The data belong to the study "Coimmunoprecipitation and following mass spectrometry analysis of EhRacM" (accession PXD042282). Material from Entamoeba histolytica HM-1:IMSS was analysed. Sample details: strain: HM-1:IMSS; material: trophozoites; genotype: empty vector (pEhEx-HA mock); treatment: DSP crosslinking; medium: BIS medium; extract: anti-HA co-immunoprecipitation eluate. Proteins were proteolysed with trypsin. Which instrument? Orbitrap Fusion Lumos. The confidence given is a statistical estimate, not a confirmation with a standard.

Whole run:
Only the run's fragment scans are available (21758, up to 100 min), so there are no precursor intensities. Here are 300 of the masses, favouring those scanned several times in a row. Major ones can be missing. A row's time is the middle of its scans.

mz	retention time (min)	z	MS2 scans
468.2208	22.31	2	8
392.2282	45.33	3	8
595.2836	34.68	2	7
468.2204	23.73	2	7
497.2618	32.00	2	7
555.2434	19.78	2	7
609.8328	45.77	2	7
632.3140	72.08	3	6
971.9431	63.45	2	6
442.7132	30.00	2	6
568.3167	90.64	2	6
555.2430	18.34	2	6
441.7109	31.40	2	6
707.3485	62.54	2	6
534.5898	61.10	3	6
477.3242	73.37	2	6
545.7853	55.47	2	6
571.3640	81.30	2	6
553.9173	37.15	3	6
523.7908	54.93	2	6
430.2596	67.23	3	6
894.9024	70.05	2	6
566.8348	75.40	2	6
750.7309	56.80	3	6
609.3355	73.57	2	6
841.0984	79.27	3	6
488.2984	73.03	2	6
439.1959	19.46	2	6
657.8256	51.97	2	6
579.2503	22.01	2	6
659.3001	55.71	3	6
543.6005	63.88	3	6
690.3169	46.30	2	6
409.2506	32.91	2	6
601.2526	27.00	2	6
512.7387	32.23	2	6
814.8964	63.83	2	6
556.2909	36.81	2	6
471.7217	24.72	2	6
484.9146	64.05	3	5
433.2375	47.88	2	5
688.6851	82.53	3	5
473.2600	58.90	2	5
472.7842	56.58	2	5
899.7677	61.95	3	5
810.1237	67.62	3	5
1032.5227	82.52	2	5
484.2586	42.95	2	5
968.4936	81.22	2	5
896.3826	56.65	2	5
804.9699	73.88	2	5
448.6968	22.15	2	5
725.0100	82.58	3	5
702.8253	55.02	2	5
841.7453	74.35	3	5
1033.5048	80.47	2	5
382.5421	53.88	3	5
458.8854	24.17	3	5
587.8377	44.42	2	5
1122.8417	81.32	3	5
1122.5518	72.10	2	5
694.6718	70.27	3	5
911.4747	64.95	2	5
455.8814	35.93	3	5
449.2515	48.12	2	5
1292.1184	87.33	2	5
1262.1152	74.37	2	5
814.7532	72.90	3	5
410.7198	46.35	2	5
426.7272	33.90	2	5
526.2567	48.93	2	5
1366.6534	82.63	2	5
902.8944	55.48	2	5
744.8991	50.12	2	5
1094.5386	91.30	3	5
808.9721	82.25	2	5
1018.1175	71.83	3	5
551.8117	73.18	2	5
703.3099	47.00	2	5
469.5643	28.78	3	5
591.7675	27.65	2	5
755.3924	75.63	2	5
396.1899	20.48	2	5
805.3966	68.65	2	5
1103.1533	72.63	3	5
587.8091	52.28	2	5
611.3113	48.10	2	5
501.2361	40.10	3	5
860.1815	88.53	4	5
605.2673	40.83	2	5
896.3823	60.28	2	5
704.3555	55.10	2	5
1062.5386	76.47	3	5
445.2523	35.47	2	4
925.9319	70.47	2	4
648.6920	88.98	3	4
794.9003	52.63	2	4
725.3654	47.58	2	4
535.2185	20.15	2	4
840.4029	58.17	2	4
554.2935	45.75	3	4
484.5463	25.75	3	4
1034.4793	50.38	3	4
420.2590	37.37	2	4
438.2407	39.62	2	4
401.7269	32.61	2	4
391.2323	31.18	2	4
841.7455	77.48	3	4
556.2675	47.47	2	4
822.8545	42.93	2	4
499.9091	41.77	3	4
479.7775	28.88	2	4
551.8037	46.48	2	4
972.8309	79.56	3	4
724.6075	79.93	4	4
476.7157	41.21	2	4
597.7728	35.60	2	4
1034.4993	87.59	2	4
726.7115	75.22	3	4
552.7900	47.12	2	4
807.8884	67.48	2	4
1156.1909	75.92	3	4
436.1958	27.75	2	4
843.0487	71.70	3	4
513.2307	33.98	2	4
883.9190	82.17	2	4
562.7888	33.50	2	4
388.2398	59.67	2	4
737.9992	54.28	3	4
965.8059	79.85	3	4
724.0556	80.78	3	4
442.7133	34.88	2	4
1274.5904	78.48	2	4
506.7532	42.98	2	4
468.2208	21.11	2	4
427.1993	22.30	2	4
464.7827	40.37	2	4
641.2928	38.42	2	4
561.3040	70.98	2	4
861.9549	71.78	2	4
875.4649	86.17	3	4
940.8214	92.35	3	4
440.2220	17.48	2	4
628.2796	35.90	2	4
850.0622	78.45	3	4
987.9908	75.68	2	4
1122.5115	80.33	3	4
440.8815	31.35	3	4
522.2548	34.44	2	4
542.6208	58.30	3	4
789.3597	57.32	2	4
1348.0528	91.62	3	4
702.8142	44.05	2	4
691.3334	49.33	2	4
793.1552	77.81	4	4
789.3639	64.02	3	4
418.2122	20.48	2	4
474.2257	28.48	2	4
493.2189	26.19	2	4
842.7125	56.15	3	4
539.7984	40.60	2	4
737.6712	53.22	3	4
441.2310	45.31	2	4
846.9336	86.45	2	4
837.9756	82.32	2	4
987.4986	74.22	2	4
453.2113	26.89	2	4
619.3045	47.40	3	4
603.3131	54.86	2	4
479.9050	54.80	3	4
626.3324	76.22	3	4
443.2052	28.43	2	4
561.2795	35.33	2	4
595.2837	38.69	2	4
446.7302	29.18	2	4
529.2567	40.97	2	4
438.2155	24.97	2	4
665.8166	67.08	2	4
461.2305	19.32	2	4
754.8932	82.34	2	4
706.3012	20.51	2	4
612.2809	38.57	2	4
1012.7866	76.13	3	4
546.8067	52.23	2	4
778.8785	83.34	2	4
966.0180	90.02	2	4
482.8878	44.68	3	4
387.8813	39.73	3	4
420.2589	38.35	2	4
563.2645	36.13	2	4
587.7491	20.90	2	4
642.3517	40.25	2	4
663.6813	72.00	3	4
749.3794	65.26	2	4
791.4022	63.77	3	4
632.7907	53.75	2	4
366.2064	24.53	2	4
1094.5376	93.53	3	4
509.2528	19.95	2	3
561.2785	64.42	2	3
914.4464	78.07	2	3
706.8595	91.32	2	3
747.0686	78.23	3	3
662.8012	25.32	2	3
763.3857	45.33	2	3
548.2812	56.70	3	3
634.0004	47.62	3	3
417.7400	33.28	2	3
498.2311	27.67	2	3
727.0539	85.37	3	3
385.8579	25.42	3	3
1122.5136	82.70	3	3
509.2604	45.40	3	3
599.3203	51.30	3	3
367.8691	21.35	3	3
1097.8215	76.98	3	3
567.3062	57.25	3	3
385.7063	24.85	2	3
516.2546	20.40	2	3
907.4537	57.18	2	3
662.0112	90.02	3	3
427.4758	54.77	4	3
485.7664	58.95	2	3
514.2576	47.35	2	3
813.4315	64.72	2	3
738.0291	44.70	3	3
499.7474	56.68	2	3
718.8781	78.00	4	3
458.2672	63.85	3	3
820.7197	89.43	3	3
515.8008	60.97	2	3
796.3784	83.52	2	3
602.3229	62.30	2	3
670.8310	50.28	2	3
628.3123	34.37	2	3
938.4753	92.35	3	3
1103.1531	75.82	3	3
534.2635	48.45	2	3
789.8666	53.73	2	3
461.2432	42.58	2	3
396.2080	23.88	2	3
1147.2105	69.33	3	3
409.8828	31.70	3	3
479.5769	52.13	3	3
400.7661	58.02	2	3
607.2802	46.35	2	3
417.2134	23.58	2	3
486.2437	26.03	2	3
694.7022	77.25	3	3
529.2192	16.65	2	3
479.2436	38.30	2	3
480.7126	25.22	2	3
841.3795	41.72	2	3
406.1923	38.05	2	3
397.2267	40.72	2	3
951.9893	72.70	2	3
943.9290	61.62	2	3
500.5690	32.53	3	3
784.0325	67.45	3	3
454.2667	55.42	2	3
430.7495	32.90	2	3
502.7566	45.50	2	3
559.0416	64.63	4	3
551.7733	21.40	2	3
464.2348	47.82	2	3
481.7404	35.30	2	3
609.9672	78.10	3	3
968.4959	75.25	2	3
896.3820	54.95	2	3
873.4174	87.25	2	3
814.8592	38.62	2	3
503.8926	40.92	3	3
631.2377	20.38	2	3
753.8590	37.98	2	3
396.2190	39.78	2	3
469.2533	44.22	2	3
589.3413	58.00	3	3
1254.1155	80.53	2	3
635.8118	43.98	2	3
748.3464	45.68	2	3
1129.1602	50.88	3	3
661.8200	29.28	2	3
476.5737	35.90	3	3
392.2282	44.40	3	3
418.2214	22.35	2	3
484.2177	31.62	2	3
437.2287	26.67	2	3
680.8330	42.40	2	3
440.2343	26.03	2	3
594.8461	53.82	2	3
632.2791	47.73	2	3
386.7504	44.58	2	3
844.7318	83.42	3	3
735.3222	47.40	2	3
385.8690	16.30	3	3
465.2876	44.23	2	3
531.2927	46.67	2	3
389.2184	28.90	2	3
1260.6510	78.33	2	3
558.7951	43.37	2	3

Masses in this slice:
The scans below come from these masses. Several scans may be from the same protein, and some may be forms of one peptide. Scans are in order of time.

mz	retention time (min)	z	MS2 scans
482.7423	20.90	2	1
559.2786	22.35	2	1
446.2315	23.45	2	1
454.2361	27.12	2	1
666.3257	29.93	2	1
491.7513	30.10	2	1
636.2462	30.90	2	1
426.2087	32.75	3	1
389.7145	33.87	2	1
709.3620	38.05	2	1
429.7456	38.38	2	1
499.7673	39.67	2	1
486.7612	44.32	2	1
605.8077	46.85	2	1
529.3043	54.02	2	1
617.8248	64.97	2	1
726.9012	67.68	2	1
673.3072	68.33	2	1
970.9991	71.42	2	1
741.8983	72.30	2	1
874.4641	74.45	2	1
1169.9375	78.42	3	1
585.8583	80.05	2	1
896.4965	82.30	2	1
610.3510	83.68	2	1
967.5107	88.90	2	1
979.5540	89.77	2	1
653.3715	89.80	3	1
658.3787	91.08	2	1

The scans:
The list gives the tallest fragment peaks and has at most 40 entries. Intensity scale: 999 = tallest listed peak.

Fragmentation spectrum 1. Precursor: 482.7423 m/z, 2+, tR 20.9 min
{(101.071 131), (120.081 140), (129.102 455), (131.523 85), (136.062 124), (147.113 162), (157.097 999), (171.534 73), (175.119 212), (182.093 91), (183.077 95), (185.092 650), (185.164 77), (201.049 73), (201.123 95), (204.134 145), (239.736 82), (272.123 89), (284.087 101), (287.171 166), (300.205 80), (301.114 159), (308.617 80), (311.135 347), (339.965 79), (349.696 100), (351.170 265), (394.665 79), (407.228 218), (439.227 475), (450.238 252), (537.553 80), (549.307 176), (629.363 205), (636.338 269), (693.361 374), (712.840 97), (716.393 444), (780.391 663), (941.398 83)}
Ion assignments: 129.102 = y1-H2O; 147.113 = y1; 157.097 = a2; 185.092 = b2; 204.134 = y2; 272.123 = b3; 287.171 = y3-CH4SO; 311.135 = b4-H2O; 351.170 = y3; 407.228 = y9-CH4SO^2; 439.227 = y9^2; 450.238 = y4; 549.307 = y5; 629.363 = y7-CH4SO; 636.338 = y6; 693.361 = y7; 716.393 = y8-CH4SO; 780.391 = y8
Candidates:
1. SPSGSVVM[Oxidation]GK 99%

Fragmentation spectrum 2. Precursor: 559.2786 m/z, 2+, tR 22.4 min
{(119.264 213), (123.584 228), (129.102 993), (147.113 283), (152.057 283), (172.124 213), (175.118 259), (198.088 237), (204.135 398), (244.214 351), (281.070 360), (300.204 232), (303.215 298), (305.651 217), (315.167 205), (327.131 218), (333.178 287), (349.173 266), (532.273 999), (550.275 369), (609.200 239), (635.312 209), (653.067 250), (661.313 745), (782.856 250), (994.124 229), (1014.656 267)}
Ion assignments: 129.102 = y1-H2O; 147.113 = y1; 204.135 = y2; 315.167 = y3-H2O; 327.131 = b3-NH3; 333.178 = y3; 532.273 = y5; 550.275 = p-H2O^2; 661.313 = y6
Candidates:
1. QNTIEAQEGK 95%

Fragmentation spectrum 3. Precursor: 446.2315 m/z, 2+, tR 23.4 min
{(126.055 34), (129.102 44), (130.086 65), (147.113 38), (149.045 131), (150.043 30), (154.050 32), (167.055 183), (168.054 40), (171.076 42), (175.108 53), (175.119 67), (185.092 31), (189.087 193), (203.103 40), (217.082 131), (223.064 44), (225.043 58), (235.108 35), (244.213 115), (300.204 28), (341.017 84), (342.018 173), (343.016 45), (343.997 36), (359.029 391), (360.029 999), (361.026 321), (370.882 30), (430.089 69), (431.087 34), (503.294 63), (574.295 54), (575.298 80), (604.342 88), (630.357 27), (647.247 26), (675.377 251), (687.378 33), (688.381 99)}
Ion assignments: 175.119 = y1; 189.087 = a2; 217.082 = b2; 503.294 = y4; 604.342 = y5; 675.377 = y6
Candidates:
1. SEATNLTR 99%

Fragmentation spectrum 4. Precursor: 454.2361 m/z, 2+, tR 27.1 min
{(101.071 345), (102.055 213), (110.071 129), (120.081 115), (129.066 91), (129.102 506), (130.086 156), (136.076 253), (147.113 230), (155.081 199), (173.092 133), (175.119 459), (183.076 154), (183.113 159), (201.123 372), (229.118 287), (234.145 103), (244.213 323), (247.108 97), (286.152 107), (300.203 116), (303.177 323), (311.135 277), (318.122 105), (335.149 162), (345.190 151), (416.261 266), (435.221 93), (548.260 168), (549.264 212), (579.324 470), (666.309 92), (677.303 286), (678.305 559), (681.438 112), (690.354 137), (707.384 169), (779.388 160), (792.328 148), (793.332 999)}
Ion assignments: 101.071 = imm. Q; 102.055 = a1; 136.076 = imm. Y; 173.092 = a2; 175.119 = y1; 183.076 = b2-H2O; 286.152 = y2-NH3; 303.177 = y2; 311.135 = b3-H2O; 416.261 = y3; 579.324 = y4; 690.354 = y5-NH3; 707.384 = y5
Candidates:
1. EAQYIQR 99%

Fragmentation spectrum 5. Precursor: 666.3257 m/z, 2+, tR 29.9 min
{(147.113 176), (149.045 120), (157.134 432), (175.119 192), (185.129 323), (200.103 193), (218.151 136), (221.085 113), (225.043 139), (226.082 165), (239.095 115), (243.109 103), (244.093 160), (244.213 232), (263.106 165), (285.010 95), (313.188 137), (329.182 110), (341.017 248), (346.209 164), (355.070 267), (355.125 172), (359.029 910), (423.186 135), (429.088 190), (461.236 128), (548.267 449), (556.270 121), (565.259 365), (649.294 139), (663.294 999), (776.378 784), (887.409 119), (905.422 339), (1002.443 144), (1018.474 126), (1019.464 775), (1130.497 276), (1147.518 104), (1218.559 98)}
Ion assignments: 147.113 = y1; 157.134 = a2; 185.129 = b2; 200.103 = AQ internal; 218.151 = y2; 226.082 = NE-H2O internal; 243.109 = QN internal; 244.093 = NE internal; 313.188 = b3; 329.182 = y3-NH3; 346.209 = y3; 461.236 = y4; 548.267 = y5; 556.270 = b5; 565.259 = y10-H2O^2; 663.294 = y6; 776.378 = y7; 887.409 = y8-H2O; 905.422 = y8; 1002.443 = y9-NH3; 1019.464 = y9; 1130.497 = y10-NH3; 1147.518 = y10; 1218.559 = y11
Candidates:
1. LAQNEIDSDQAK 99%

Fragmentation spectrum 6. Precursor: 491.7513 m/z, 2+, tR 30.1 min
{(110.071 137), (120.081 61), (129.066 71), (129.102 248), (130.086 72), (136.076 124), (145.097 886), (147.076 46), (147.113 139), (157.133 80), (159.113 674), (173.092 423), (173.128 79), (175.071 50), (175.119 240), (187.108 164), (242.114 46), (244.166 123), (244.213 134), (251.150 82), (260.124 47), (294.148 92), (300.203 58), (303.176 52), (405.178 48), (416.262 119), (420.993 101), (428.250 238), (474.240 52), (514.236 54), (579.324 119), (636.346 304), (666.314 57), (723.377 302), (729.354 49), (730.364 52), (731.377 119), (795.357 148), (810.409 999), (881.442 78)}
Ion assignments: 136.076 = imm. Y; 145.097 = a2; 147.076 = SS-CO internal; 173.092 = b2; 175.071 = SS internal; 175.119 = y1; 242.114 = b3-H2O; 260.124 = b3; 303.176 = y2; 416.262 = y3; 579.324 = y4; 636.346 = y5; 723.377 = y6; 810.409 = y7; 881.442 = y8
Candidates:
1. TASSGYLQR 99%

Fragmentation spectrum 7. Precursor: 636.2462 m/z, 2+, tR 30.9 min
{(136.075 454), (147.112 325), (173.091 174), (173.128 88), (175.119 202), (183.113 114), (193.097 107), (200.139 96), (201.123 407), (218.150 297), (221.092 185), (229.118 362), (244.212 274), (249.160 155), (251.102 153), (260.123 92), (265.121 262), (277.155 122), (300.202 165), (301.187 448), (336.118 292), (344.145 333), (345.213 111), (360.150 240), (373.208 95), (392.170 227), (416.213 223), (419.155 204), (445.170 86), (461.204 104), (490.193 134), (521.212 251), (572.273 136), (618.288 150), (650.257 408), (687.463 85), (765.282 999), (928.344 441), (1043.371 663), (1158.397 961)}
Ion assignments: 136.075 = imm. Y; 175.119 = y1; 201.123 = a2; 229.118 = b2; 344.145 = b3; 392.170 = y3; 521.212 = y4; 650.257 = y5; 765.282 = y6; 928.344 = y7; 1043.371 = y8; 1158.397 = y9
Candidates:
1. IDDYDEEC[Carbamidomethyl]GR 99%

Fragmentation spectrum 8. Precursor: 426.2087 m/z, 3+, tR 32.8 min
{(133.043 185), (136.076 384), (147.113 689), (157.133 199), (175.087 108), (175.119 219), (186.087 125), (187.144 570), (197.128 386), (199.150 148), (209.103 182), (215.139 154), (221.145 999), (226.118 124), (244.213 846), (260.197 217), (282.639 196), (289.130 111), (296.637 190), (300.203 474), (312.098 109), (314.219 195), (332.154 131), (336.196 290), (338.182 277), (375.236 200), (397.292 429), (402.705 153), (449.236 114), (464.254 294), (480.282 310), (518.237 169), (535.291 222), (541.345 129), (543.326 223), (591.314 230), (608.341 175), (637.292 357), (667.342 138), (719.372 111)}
Ion assignments: 133.043 = imm. C(cam); 147.113 = y1; 296.637 = b5-H2O^2; 332.154 = b6-H2O^2; 402.705 = y7^2; 449.236 = y4; 518.237 = y9^2; 667.342 = y6
Candidates:
1. QLC[Carbamidomethyl]AHAFSTNK 90%

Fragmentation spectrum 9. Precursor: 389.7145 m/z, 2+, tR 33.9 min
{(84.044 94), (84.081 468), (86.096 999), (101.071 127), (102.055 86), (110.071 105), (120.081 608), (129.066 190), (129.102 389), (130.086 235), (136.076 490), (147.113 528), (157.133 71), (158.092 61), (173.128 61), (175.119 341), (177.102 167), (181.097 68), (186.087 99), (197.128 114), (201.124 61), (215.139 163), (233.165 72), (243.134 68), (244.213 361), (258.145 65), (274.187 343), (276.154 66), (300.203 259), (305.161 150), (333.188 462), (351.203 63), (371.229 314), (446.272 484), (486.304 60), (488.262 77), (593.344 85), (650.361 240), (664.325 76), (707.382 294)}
Ion assignments: 86.096 = imm. L/I; 101.071 = a2; 120.081 = imm. F; 129.066 = b2; 158.092 = a3; 175.119 = y1; 186.087 = b3; 333.188 = y3; 446.272 = y4; 593.344 = y5; 650.361 = y6; 707.382 = y7
Candidates:
1. AGGFIASR 99%

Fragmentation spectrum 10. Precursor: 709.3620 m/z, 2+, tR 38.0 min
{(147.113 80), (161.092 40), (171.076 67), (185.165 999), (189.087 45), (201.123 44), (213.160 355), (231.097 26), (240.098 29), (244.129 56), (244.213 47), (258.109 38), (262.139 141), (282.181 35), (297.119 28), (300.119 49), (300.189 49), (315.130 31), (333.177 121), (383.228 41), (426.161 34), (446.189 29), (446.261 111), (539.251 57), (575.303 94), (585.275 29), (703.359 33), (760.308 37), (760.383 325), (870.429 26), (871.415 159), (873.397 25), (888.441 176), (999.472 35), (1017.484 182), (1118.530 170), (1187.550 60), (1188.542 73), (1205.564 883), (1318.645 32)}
Ion assignments: 147.113 = y1; 161.092 = ST-CO internal; 171.076 = ST-H2O internal; 185.165 = a2; 189.087 = ST internal; 201.123 = IS internal; 213.160 = b2; 231.097 = TE internal; 240.098 = EQ-H2O internal; 244.129 = y2-H2O; 258.109 = EQ internal; 262.139 = y2; 282.181 = b3-H2O; 297.119 = EQG-H2O internal; 300.189 = b3; 315.130 = EQG internal; 333.177 = y3; 383.228 = b4-H2O; 446.189 = STEQ internal; 446.261 = y4; 575.303 = y5; 703.359 = y6; 760.383 = y7; 870.429 = y8-H2O; 871.415 = y8-NH3; 888.441 = y8; 999.472 = y9-H2O; 1017.484 = y9; 1118.530 = y10; 1187.550 = y11-H2O; 1188.542 = y11-NH3; 1205.564 = y11; 1318.645 = y12
Candidates:
1. VISTEQGQELADK 99%

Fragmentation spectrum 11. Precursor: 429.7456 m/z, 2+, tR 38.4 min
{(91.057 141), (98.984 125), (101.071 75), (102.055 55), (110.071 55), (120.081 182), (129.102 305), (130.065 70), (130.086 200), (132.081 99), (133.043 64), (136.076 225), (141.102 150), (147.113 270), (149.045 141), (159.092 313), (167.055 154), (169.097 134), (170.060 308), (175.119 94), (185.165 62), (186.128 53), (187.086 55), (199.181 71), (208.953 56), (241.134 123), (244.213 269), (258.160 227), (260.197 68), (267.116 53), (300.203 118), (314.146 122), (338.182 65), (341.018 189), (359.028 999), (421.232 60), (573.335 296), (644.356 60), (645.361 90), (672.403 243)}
Ion assignments: 101.071 = imm. Q; 129.102 = y1-H2O; 130.086 = y1-NH3; 147.113 = y1; 159.092 = imm. W; 258.160 = a2; 260.197 = y2; 314.146 = ANQ internal; 421.232 = p-NH3^2; 573.335 = y5; 672.403 = y6
Candidates:
1. WVANQIK 99%

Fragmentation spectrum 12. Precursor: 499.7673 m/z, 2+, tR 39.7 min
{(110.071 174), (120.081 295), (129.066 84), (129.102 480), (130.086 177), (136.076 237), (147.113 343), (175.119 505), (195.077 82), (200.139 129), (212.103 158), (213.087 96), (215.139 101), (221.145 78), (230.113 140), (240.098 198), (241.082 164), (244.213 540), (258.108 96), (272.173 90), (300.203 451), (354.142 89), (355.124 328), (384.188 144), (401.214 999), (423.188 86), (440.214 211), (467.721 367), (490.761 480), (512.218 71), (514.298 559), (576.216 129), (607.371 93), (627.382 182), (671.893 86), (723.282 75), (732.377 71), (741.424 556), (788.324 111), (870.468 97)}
Ion assignments: 175.119 = y1; 230.113 = a2; 240.098 = b2-H2O; 241.082 = b2-NH3; 258.108 = b2; 354.142 = b3-H2O; 355.124 = b3-NH3; 384.188 = y3-NH3; 401.214 = y3; 490.761 = p-H2O^2; 514.298 = y4; 627.382 = y5; 741.424 = y6; 870.468 = y7
Candidates:
1. QENIIPER 99%

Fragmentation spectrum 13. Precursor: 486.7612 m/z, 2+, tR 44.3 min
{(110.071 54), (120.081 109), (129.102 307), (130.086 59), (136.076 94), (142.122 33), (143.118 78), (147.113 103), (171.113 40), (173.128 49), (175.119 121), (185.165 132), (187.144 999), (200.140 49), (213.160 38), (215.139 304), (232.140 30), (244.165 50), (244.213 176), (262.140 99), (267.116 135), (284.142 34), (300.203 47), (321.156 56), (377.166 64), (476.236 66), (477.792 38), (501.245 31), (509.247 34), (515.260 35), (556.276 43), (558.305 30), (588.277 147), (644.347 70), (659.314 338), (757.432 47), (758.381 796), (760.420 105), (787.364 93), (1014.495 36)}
Ion assignments: 136.076 = imm. Y; 143.118 = VA-CO internal; 171.113 = VA internal; 175.119 = y1; 185.165 = IV-CO internal; 187.144 = a2; 213.160 = IV internal; 215.139 = b2; 321.156 = y2-NH3; 501.245 = y3; 588.277 = y4; 659.314 = y5; 758.381 = y6
Candidates:
1. TIVASYYR 99%

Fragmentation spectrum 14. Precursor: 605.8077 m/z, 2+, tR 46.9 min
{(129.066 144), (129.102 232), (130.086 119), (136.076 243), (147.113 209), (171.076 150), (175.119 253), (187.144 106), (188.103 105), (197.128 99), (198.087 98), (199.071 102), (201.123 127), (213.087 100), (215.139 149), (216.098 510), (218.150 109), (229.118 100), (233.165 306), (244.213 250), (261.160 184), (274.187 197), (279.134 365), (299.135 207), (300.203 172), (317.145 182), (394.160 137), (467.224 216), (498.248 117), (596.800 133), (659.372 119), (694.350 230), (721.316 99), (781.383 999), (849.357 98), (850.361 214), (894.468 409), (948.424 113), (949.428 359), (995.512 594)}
Ion assignments: 136.076 = imm. Y; 175.119 = y1; 187.144 = TL-CO internal; 188.103 = a2; 197.128 = TL-H2O internal; 198.087 = b2-H2O; 199.071 = b2-NH3; 201.123 = LS internal; 215.139 = TL internal; 216.098 = b2; 299.135 = b3-H2O; 317.145 = b3; 467.224 = y3; 596.800 = p-H2O^2; 694.350 = y5; 781.383 = y6; 894.468 = y7; 995.512 = y8
Candidates:
1. TNTLSNIYER 99%

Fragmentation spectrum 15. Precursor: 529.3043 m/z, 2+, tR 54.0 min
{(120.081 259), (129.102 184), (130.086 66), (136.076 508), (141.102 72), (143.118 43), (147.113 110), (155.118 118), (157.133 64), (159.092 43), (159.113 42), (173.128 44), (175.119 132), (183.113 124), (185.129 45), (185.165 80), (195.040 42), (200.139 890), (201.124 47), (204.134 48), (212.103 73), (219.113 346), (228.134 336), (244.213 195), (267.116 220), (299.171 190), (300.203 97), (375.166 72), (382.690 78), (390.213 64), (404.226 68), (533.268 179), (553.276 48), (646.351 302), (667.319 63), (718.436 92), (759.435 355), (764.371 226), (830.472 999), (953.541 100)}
Ion assignments: 157.133 = IA-CO internal; 175.119 = y1; 185.129 = IA internal; 200.139 = a2; 228.134 = b2; 299.171 = b3; 404.226 = y3; 533.268 = y4; 646.351 = y5; 759.435 = y6; 830.472 = y7
Candidates:
1. NIALLEQTR 99%

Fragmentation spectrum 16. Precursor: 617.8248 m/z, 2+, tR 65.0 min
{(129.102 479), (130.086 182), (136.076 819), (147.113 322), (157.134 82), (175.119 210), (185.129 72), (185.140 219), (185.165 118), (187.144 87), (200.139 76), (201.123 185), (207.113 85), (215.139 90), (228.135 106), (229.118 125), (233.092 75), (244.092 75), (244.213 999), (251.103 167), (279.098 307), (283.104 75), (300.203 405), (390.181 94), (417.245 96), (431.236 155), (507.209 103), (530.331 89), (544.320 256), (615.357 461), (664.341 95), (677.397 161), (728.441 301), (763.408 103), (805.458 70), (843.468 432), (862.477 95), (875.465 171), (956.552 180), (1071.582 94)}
Ion assignments: 136.076 = imm. Y; 157.134 = LA-CO internal; 175.119 = y1; 185.129 = LA internal; 201.123 = DI-CO internal; 229.118 = DI internal; 251.103 = a2; 279.098 = b2; 431.236 = y4; 507.209 = b4; 544.320 = y5; 615.357 = y6; 728.441 = y7; 843.468 = y8; 956.552 = y9; 1071.582 = y10
Candidates:
1. YDIDLALANAR 99%

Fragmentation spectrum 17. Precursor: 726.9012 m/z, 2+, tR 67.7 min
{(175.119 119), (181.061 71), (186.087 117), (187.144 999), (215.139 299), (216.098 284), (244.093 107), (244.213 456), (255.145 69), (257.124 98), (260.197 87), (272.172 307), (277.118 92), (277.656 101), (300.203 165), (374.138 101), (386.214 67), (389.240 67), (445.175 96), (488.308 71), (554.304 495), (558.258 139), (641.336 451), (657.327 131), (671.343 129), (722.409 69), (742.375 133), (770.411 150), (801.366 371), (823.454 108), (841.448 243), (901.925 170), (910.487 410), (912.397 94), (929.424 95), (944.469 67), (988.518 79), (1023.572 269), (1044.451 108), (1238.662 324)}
Ion assignments: 187.144 = a2; 215.139 = b2; 260.197 = y2; 389.240 = y3; 488.308 = y4; 722.409 = y6; 823.454 = y7; 910.487 = y8; 1023.572 = y9; 1238.662 = y11
Candidates:
1. TISQLSTSFVEIK 99%

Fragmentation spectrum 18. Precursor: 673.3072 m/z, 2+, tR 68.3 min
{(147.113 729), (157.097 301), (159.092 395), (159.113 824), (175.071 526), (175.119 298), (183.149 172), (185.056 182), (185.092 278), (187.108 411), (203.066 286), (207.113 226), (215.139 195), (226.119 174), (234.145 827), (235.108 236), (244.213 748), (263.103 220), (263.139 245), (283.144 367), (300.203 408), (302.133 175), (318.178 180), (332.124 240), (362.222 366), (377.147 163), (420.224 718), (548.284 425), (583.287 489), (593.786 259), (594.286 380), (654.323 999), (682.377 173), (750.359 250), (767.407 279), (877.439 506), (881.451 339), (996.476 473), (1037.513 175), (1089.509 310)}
Ion assignments: 147.113 = y1; 159.092 = imm. W; 175.071 = a2; 185.056 = b2-H2O; 203.066 = b2; 207.113 = SF-CO internal; 234.145 = y2; 235.108 = SF internal; 263.103 = FD internal; 332.124 = b3-H2O; 377.147 = FDN internal; 420.224 = y3; 583.287 = y4; 654.323 = y5; 767.407 = y6; 881.451 = y7; 996.476 = y8
Candidates:
1. DSFDNIAYWSK 99%

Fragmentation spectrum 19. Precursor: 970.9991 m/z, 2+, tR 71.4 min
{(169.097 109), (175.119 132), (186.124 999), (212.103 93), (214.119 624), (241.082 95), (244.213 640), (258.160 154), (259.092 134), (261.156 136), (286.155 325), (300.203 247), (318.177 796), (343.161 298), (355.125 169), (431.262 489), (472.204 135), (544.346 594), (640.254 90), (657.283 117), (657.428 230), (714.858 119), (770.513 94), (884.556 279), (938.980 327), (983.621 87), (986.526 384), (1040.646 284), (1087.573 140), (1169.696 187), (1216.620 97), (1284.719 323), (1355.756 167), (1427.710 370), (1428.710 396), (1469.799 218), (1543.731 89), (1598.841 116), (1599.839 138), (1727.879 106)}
Ion assignments: 186.124 = a2; 214.119 = b2; 241.082 = EE-H2O internal; 259.092 = EE internal; 261.156 = y2; 318.177 = y3; 343.161 = b3; 431.262 = y4; 472.204 = b4; 544.346 = y5; 640.254 = b6-NH3; 657.283 = b6; 657.428 = y6; 770.513 = y7; 884.556 = y8; 983.621 = y9; 1040.646 = y10; 1169.696 = y11; 1284.719 = y12; 1355.756 = y13; 1469.799 = y14; 1598.841 = y15; 1599.839 = y15 iso1; 1727.879 = y16
Candidates:
1. NVEENADEGVNLILIGNK 99%
Another precursor seems to contribute: VWLDPNETPEISLANSR, charge 2, m/z 970.99; its peaks: 175.119 = y1; 286.155 = b2; 986.526 = y9; 1087.573 = y10; 1216.620 = y11; 1427.710 = y13

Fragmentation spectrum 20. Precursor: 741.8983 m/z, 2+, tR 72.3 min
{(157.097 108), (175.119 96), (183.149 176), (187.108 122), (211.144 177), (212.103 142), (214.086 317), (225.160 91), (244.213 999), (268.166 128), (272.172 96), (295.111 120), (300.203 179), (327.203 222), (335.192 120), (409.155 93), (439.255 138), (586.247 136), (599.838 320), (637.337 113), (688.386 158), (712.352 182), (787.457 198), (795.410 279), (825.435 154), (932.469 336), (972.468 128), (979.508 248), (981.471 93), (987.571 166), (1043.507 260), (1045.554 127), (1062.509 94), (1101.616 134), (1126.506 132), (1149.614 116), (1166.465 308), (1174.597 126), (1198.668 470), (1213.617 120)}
Ion assignments: 157.097 = b2; 327.203 = b4; 335.192 = y3; 712.352 = y6; 825.435 = y7; 972.468 = y8; 979.508 = y9-CH4SO; 1043.507 = y9; 1149.614 = y11-CH4SO; 1213.617 = y11
Candidates:
1. GVLGIAM[Oxidation]IYDVTSK 99%

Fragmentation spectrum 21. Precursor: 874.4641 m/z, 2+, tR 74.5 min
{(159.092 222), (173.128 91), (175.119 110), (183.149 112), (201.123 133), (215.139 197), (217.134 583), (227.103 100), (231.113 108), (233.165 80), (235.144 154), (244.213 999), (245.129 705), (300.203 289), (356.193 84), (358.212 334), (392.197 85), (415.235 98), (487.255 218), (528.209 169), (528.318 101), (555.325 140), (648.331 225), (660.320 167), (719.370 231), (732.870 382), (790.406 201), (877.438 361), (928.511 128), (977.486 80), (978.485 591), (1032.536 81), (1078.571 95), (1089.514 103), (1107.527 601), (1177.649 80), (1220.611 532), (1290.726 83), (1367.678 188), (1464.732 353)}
Ion assignments: 217.134 = PF-CO internal; 245.129 = PF internal; 358.212 = IPF internal; 415.235 = GIPF internal; 487.255 = PFLE internal; 528.318 = b5; 648.331 = y6; 719.370 = y7; 732.870 = y14^2; 790.406 = y8; 877.438 = y9; 978.485 = y10; 1089.514 = y11-H2O; 1107.527 = y11; 1220.611 = y12; 1367.678 = y13; 1464.732 = y14
Candidates:
1. LGIPFLETSAASNSNVK 99%

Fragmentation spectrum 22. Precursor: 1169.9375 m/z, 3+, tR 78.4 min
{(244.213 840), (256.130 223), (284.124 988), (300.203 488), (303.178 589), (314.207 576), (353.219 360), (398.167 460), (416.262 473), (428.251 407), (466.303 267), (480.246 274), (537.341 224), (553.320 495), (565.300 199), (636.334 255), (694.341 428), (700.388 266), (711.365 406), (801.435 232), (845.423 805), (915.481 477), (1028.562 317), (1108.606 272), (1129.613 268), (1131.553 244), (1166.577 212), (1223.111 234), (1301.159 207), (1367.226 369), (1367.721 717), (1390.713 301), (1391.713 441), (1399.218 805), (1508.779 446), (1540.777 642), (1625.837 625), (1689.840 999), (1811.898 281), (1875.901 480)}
Ion assignments: 284.124 = PGE internal; 303.178 = y3; 314.207 = b3; 353.219 = PVGV internal; 398.167 = NPGE internal; 416.262 = y4; 428.251 = b4; 466.303 = PVGVL internal; 480.246 = PGEPV internal; 537.341 = PVGVLA internal; 553.320 = y5; 694.341 = b7-NH3; 700.388 = y6; 711.365 = b7; 801.435 = y7; 845.423 = y15^2; 915.481 = y8; 1028.562 = y9; 1129.613 = y10; 1166.577 = y22^2; 1223.111 = y23^2; 1301.159 = y25^2; 1367.226 = y27-CH4SO^2; 1367.721 = y27-CH4SO^2 iso1; 1390.713 = y27-NH3^2; 1399.218 = y27^2; 1508.779 = y30-CH4SO^2; 1540.777 = y30^2; 1625.837 = y15-CH4SO; 1689.840 = y15; 1811.898 = y17-CH4SO; 1875.901 = y17
Candidates:
1. SLINPGEPVGVLAGQSIGEPSTQM[Oxidation]TLNTFHLAGR 90%

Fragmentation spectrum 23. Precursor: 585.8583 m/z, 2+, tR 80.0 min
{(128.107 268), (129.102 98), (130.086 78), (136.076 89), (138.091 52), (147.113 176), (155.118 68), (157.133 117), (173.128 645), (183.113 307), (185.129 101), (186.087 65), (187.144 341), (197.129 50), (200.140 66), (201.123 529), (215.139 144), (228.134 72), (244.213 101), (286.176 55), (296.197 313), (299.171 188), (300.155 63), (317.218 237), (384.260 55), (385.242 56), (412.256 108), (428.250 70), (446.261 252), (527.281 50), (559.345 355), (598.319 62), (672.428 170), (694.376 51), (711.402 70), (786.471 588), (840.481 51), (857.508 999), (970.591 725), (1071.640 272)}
Ion assignments: 129.102 = y1-H2O; 130.086 = y1-NH3; 147.113 = y1; 157.133 = LA-CO internal; 173.128 = a2; 183.113 = b2-H2O; 185.129 = LA internal; 186.087 = AN internal; 187.144 = TL-CO internal; 197.129 = TL-H2O internal; 200.140 = NI-CO internal; 201.123 = b2; 215.139 = TL internal; 228.134 = NI internal; 286.176 = TLA internal; 296.197 = b3-H2O; 299.171 = LAN internal; 300.155 = IEG internal; 317.218 = y3; 385.242 = b4; 412.256 = LANI internal; 428.250 = y4-H2O; 446.261 = y4; 559.345 = y5; 672.428 = y6; 786.471 = y7; 840.481 = y8-NH3; 857.508 = y8; 970.591 = y9; 1071.640 = y10
Candidates:
1. VTLANIIEGIK 99%

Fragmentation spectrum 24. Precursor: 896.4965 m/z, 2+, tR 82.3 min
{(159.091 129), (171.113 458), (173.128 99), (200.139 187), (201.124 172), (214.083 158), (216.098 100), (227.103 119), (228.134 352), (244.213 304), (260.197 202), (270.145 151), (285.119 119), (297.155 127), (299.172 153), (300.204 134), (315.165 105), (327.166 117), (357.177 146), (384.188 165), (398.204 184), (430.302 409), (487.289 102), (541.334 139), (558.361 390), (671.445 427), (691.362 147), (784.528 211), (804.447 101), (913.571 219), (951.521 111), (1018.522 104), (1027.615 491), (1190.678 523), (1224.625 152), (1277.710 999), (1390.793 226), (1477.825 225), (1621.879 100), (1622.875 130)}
Ion assignments: 171.113 = b2; 173.128 = SL-CO internal; 200.139 = a3; 201.124 = SL internal; 216.098 = AGS internal; 228.134 = b3; 260.197 = y2; 297.155 = b4-H2O; 299.172 = IQG internal; 315.165 = b4; 357.177 = NEI internal; 384.188 = b5-H2O; 430.302 = y4; 541.334 = y5-NH3; 558.361 = y5; 671.445 = y6; 784.528 = y7; 913.571 = y8; 1027.615 = y9; 1190.678 = y10; 1277.710 = y11; 1390.793 = y12; 1477.825 = y13; 1621.879 = y15; 1622.875 = y15 iso1
Candidates:
1. VAGSSLSYNEIIQGLIK 99%

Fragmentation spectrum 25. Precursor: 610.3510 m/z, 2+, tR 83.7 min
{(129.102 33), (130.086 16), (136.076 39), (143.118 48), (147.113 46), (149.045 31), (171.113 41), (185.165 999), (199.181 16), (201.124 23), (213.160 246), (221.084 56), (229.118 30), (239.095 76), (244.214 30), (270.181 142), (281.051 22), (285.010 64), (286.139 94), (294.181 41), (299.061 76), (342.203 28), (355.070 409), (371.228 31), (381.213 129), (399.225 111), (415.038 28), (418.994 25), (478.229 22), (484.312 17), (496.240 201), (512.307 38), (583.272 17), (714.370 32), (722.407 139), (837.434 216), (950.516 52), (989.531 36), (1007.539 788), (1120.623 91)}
Ion assignments: 129.102 = y1-H2O; 130.086 = y1-NH3; 143.118 = IG-CO internal; 147.113 = y1; 171.113 = IG internal; 185.165 = a2; 201.124 = LD-CO internal; 213.160 = b2; 229.118 = LD internal; 270.181 = b3; 286.139 = GLD internal; 294.181 = y2; 342.203 = LDL internal; 381.213 = y3; 399.225 = IGLD internal; 478.229 = y4-H2O; 496.240 = y4; 722.407 = y6; 837.434 = y7; 950.516 = y8; 989.531 = y9-H2O; 1007.539 = y9; 1120.623 = y10
Candidates:
1. VIGLDLIDSFK 99%

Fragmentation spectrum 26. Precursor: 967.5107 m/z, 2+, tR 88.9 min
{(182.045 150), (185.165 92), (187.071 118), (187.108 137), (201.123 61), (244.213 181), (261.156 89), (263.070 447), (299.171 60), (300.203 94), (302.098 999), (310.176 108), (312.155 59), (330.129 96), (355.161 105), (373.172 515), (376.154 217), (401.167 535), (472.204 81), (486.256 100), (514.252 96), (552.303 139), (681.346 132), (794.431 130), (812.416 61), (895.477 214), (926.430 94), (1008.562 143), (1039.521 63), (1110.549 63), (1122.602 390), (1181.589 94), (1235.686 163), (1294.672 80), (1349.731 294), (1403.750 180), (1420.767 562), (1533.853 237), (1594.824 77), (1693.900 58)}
Ion assignments: 187.071 = b2; 299.171 = IAN internal; 302.098 = b3; 310.176 = y2; 330.129 = DDV internal; 373.172 = a4; 401.167 = b4; 486.256 = a5; 514.252 = b5; 552.303 = y4; 681.346 = y5; 794.431 = y6; 812.416 = b8; 895.477 = y7; 1008.562 = y8; 1122.602 = y9; 1235.686 = y10; 1349.731 = y11; 1403.750 = y12-NH3; 1420.767 = y12; 1533.853 = y13
Candidates:
1. ADDVIANLNLTLEELYK 99%

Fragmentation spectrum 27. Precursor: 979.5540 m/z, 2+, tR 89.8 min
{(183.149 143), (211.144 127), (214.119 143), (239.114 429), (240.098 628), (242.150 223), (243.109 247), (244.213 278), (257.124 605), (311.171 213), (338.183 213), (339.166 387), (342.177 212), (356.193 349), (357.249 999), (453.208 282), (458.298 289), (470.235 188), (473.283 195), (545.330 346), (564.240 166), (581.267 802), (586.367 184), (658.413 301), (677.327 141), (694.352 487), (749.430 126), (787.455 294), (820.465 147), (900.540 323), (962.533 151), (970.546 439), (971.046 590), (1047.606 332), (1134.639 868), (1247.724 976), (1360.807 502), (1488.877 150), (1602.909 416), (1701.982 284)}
Ion assignments: 183.149 = PL-CO internal; 211.144 = PL internal; 214.119 = VN internal; 239.114 = b2-H2O; 240.098 = b2-NH3; 242.150 = QL internal; 243.109 = NQ internal; 257.124 = b2; 338.183 = b3-H2O; 339.166 = b3-NH3; 342.177 = QVN internal; 356.193 = b3; 357.249 = y3; 453.208 = b4-NH3; 458.298 = y4; 470.235 = b4; 545.330 = y5; 581.267 = b5-NH3; 658.413 = y6; 694.352 = b6-NH3; 787.455 = y7; 900.540 = y8; 970.546 = p-H2O^2; 971.046 = p-NH3^2; 1047.606 = y9; 1134.639 = y10; 1247.724 = y11; 1360.807 = y12; 1488.877 = y13; 1602.909 = y14; 1701.982 = y15
Candidates:
1. QQVNQLLSFLELSTPLK 99%

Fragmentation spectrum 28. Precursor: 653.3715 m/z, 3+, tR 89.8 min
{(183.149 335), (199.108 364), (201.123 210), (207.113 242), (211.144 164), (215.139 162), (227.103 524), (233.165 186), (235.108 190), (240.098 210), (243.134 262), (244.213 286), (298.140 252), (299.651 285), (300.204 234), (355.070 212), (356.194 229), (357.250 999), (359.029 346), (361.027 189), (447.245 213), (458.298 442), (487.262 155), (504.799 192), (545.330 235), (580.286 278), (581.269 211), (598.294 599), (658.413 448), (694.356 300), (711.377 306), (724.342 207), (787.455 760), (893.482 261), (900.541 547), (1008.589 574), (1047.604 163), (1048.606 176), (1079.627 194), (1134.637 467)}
Same neutral mass as scan 27, in a different charge state and at about the same time. Shared peaks include that scan's y3, y4, y5, y6, y7, y8, y9 and y10.
Ion assignments: 183.149 = PL-CO internal; 199.108 = TP internal; 201.123 = LS internal; 207.113 = SF-CO internal; 211.144 = PL internal; 215.139 = LE-CO internal; 235.108 = SF internal; 240.098 = b2-NH3; 243.134 = LE internal; 356.194 = b3; 357.250 = y3; 458.298 = y4; 545.330 = y5; 580.286 = b5-H2O; 581.269 = b5-NH3; 598.294 = b5; 658.413 = y6; 694.356 = b6-NH3; 711.377 = b6; 787.455 = y7; 893.482 = b8-H2O; 900.541 = y8; 1047.604 = y9; 1048.606 = y9 iso1; 1134.637 = y10
Candidates:
1. QQVNQLLSFLELSTPLK 99%

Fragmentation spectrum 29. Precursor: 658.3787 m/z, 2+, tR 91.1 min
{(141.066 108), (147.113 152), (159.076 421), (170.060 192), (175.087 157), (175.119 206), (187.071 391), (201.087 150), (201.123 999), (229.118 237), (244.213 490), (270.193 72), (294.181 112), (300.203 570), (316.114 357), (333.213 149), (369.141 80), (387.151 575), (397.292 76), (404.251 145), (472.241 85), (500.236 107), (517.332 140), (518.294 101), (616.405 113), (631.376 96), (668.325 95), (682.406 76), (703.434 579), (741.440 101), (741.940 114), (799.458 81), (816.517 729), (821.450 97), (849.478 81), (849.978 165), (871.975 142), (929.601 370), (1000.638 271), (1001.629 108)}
Ion assignments: 147.113 = y1; 159.076 = a2; 187.071 = b2; 316.114 = b3; 404.251 = y3; 517.332 = y4; 1000.638 = y8
Candidates:
1. GEEIIKEIKEK 98%

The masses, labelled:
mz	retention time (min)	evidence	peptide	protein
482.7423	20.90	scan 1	SPSGSVVM[Oxidation]GK	DNA-directed RNA polymerase subunit (C4M3E6)
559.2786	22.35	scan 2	QNTIEAQEGK	Uncharacterized protein (C4LZ67)
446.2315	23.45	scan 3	SEATNLTR	Uncharacterized protein (B1N497)
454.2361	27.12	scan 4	EAQYIQR	DNA-directed RNA polymerase subunit (C4M3E6)
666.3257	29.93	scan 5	LAQNEIDSDQAK	Uncharacterized protein (C4LZ67)
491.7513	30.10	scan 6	TASSGYLQR	DNA-directed RNA polymerase subunit (C4M3E6)
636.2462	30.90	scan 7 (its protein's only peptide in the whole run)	IDDYDEEC[Carbamidomethyl]GR	Uncharacterized protein (C4LZY7) (rests on one peptide)
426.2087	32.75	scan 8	QLC[Carbamidomethyl]AHAFSTNK	Transporter, major facilitator family (C4LY68)
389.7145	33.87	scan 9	AGGFIASR	DNA-directed RNA polymerase subunit (C4M3E6)
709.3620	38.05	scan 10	VISTEQGQELADK	Rab family GTPase (A0A8U0WQ04)
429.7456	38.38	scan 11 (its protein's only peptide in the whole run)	WVANQIK	ADP-ribosylation factor-like protein 1 (A0A8U0WQ42) (rests on one peptide)
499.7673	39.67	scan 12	QENIIPER	Uncharacterized protein (A0A8U0WPC3)
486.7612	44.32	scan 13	TIVASYYR	Rab family GTPase (A0A8U0WQ04)
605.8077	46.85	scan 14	TNTLSNIYER	Uncharacterized protein (B1N497)
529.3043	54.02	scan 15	NIALLEQTR	Uncharacterized protein (C4LZ67)
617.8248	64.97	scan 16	YDIDLALANAR	DNA-directed RNA polymerase subunit (C4M3E6)
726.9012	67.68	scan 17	TISQLSTSFVEIK	Uncharacterized protein (A0A8U0WPC3)
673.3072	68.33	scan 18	DSFDNIAYWSK	Rab family GTPase (A0A8U0WQ04)
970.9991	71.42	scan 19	NVEENADEGVNLILIGNK	Rab family GTPase (A0A8U0WQ04)
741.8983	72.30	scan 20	GVLGIAM[Oxidation]IYDVTSK	Rab family GTPase (A0A8U0WQ04)
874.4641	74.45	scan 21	LGIPFLETSAASNSNVK	Rab family GTPase (A0A8U0WQ04)
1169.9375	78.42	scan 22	SLINPGEPVGVLAGQSIGEPSTQM[Oxidation]TLNTFHLAGR	DNA-directed RNA polymerase subunit (C4M3E6)
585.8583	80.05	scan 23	VTLANIIEGIK	DNA-directed RNA polymerase subunit (C4M3E6)
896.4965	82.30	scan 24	VAGSSLSYNEIIQGLIK	Uncharacterized protein (C4LZ67)
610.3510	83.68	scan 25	VIGLDLIDSFK	Transporter, major facilitator family (C4LY68)
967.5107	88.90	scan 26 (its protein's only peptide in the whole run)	ADDVIANLNLTLEELYK	DnaJ family protein (C4LV99) (rests on one peptide)
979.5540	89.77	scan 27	QQVNQLLSFLELSTPLK	Uncharacterized protein (A0A8U0WPC3)
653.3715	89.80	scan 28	QQVNQLLSFLELSTPLK	Uncharacterized protein (A0A8U0WPC3)
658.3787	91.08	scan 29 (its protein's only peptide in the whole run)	GEEIIKEIKEK	Protein kinase domain-containing protein (C4M1X6) (rests on one peptide)

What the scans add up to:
- Scans 1, 4, 6, 9, 16, 22 and 23: 7 peptides of DNA-directed RNA polymerase subunit (EHI_095890, C4M3E6). These scans cover residues 149-155, 830-840, 935-942, 970-978, 1124-1157, 1207-1217 and 1543-1552 of its 1570 residues.
- Scans 2, 5, 15 and 24: 4 peptides of Uncharacterized protein (EHI_104580, C4LZ67). These scans cover residues 48-74, 102-113 and 162-170 of its 251 residues.
- Scans 3 and 14: 2 peptides of Uncharacterized protein (EHI_036600, B1N497). These scans cover residues 125-134 and 164-171 of its 173 residues.
- Scans 8 and 25: 2 peptides of Transporter, major facilitator family (EHI_051720, C4LY68). These scans cover residues 258-268 and 434-444 of its 524 residues.
- Scans 10, 13, 18, 19, 20 and 21: 6 peptides of Rab family GTPase (EHI_127380, A0A8U0WQ04). These scans cover residues 77-127 and 135-164 of its 207 residues.
- Scans 12, 17, 27 and 28: 3 peptides of Uncharacterized protein (EHI_170450, A0A8U0WPC3). These scans cover residues 9-16, 125-137 and 177-193 of its 209 residues.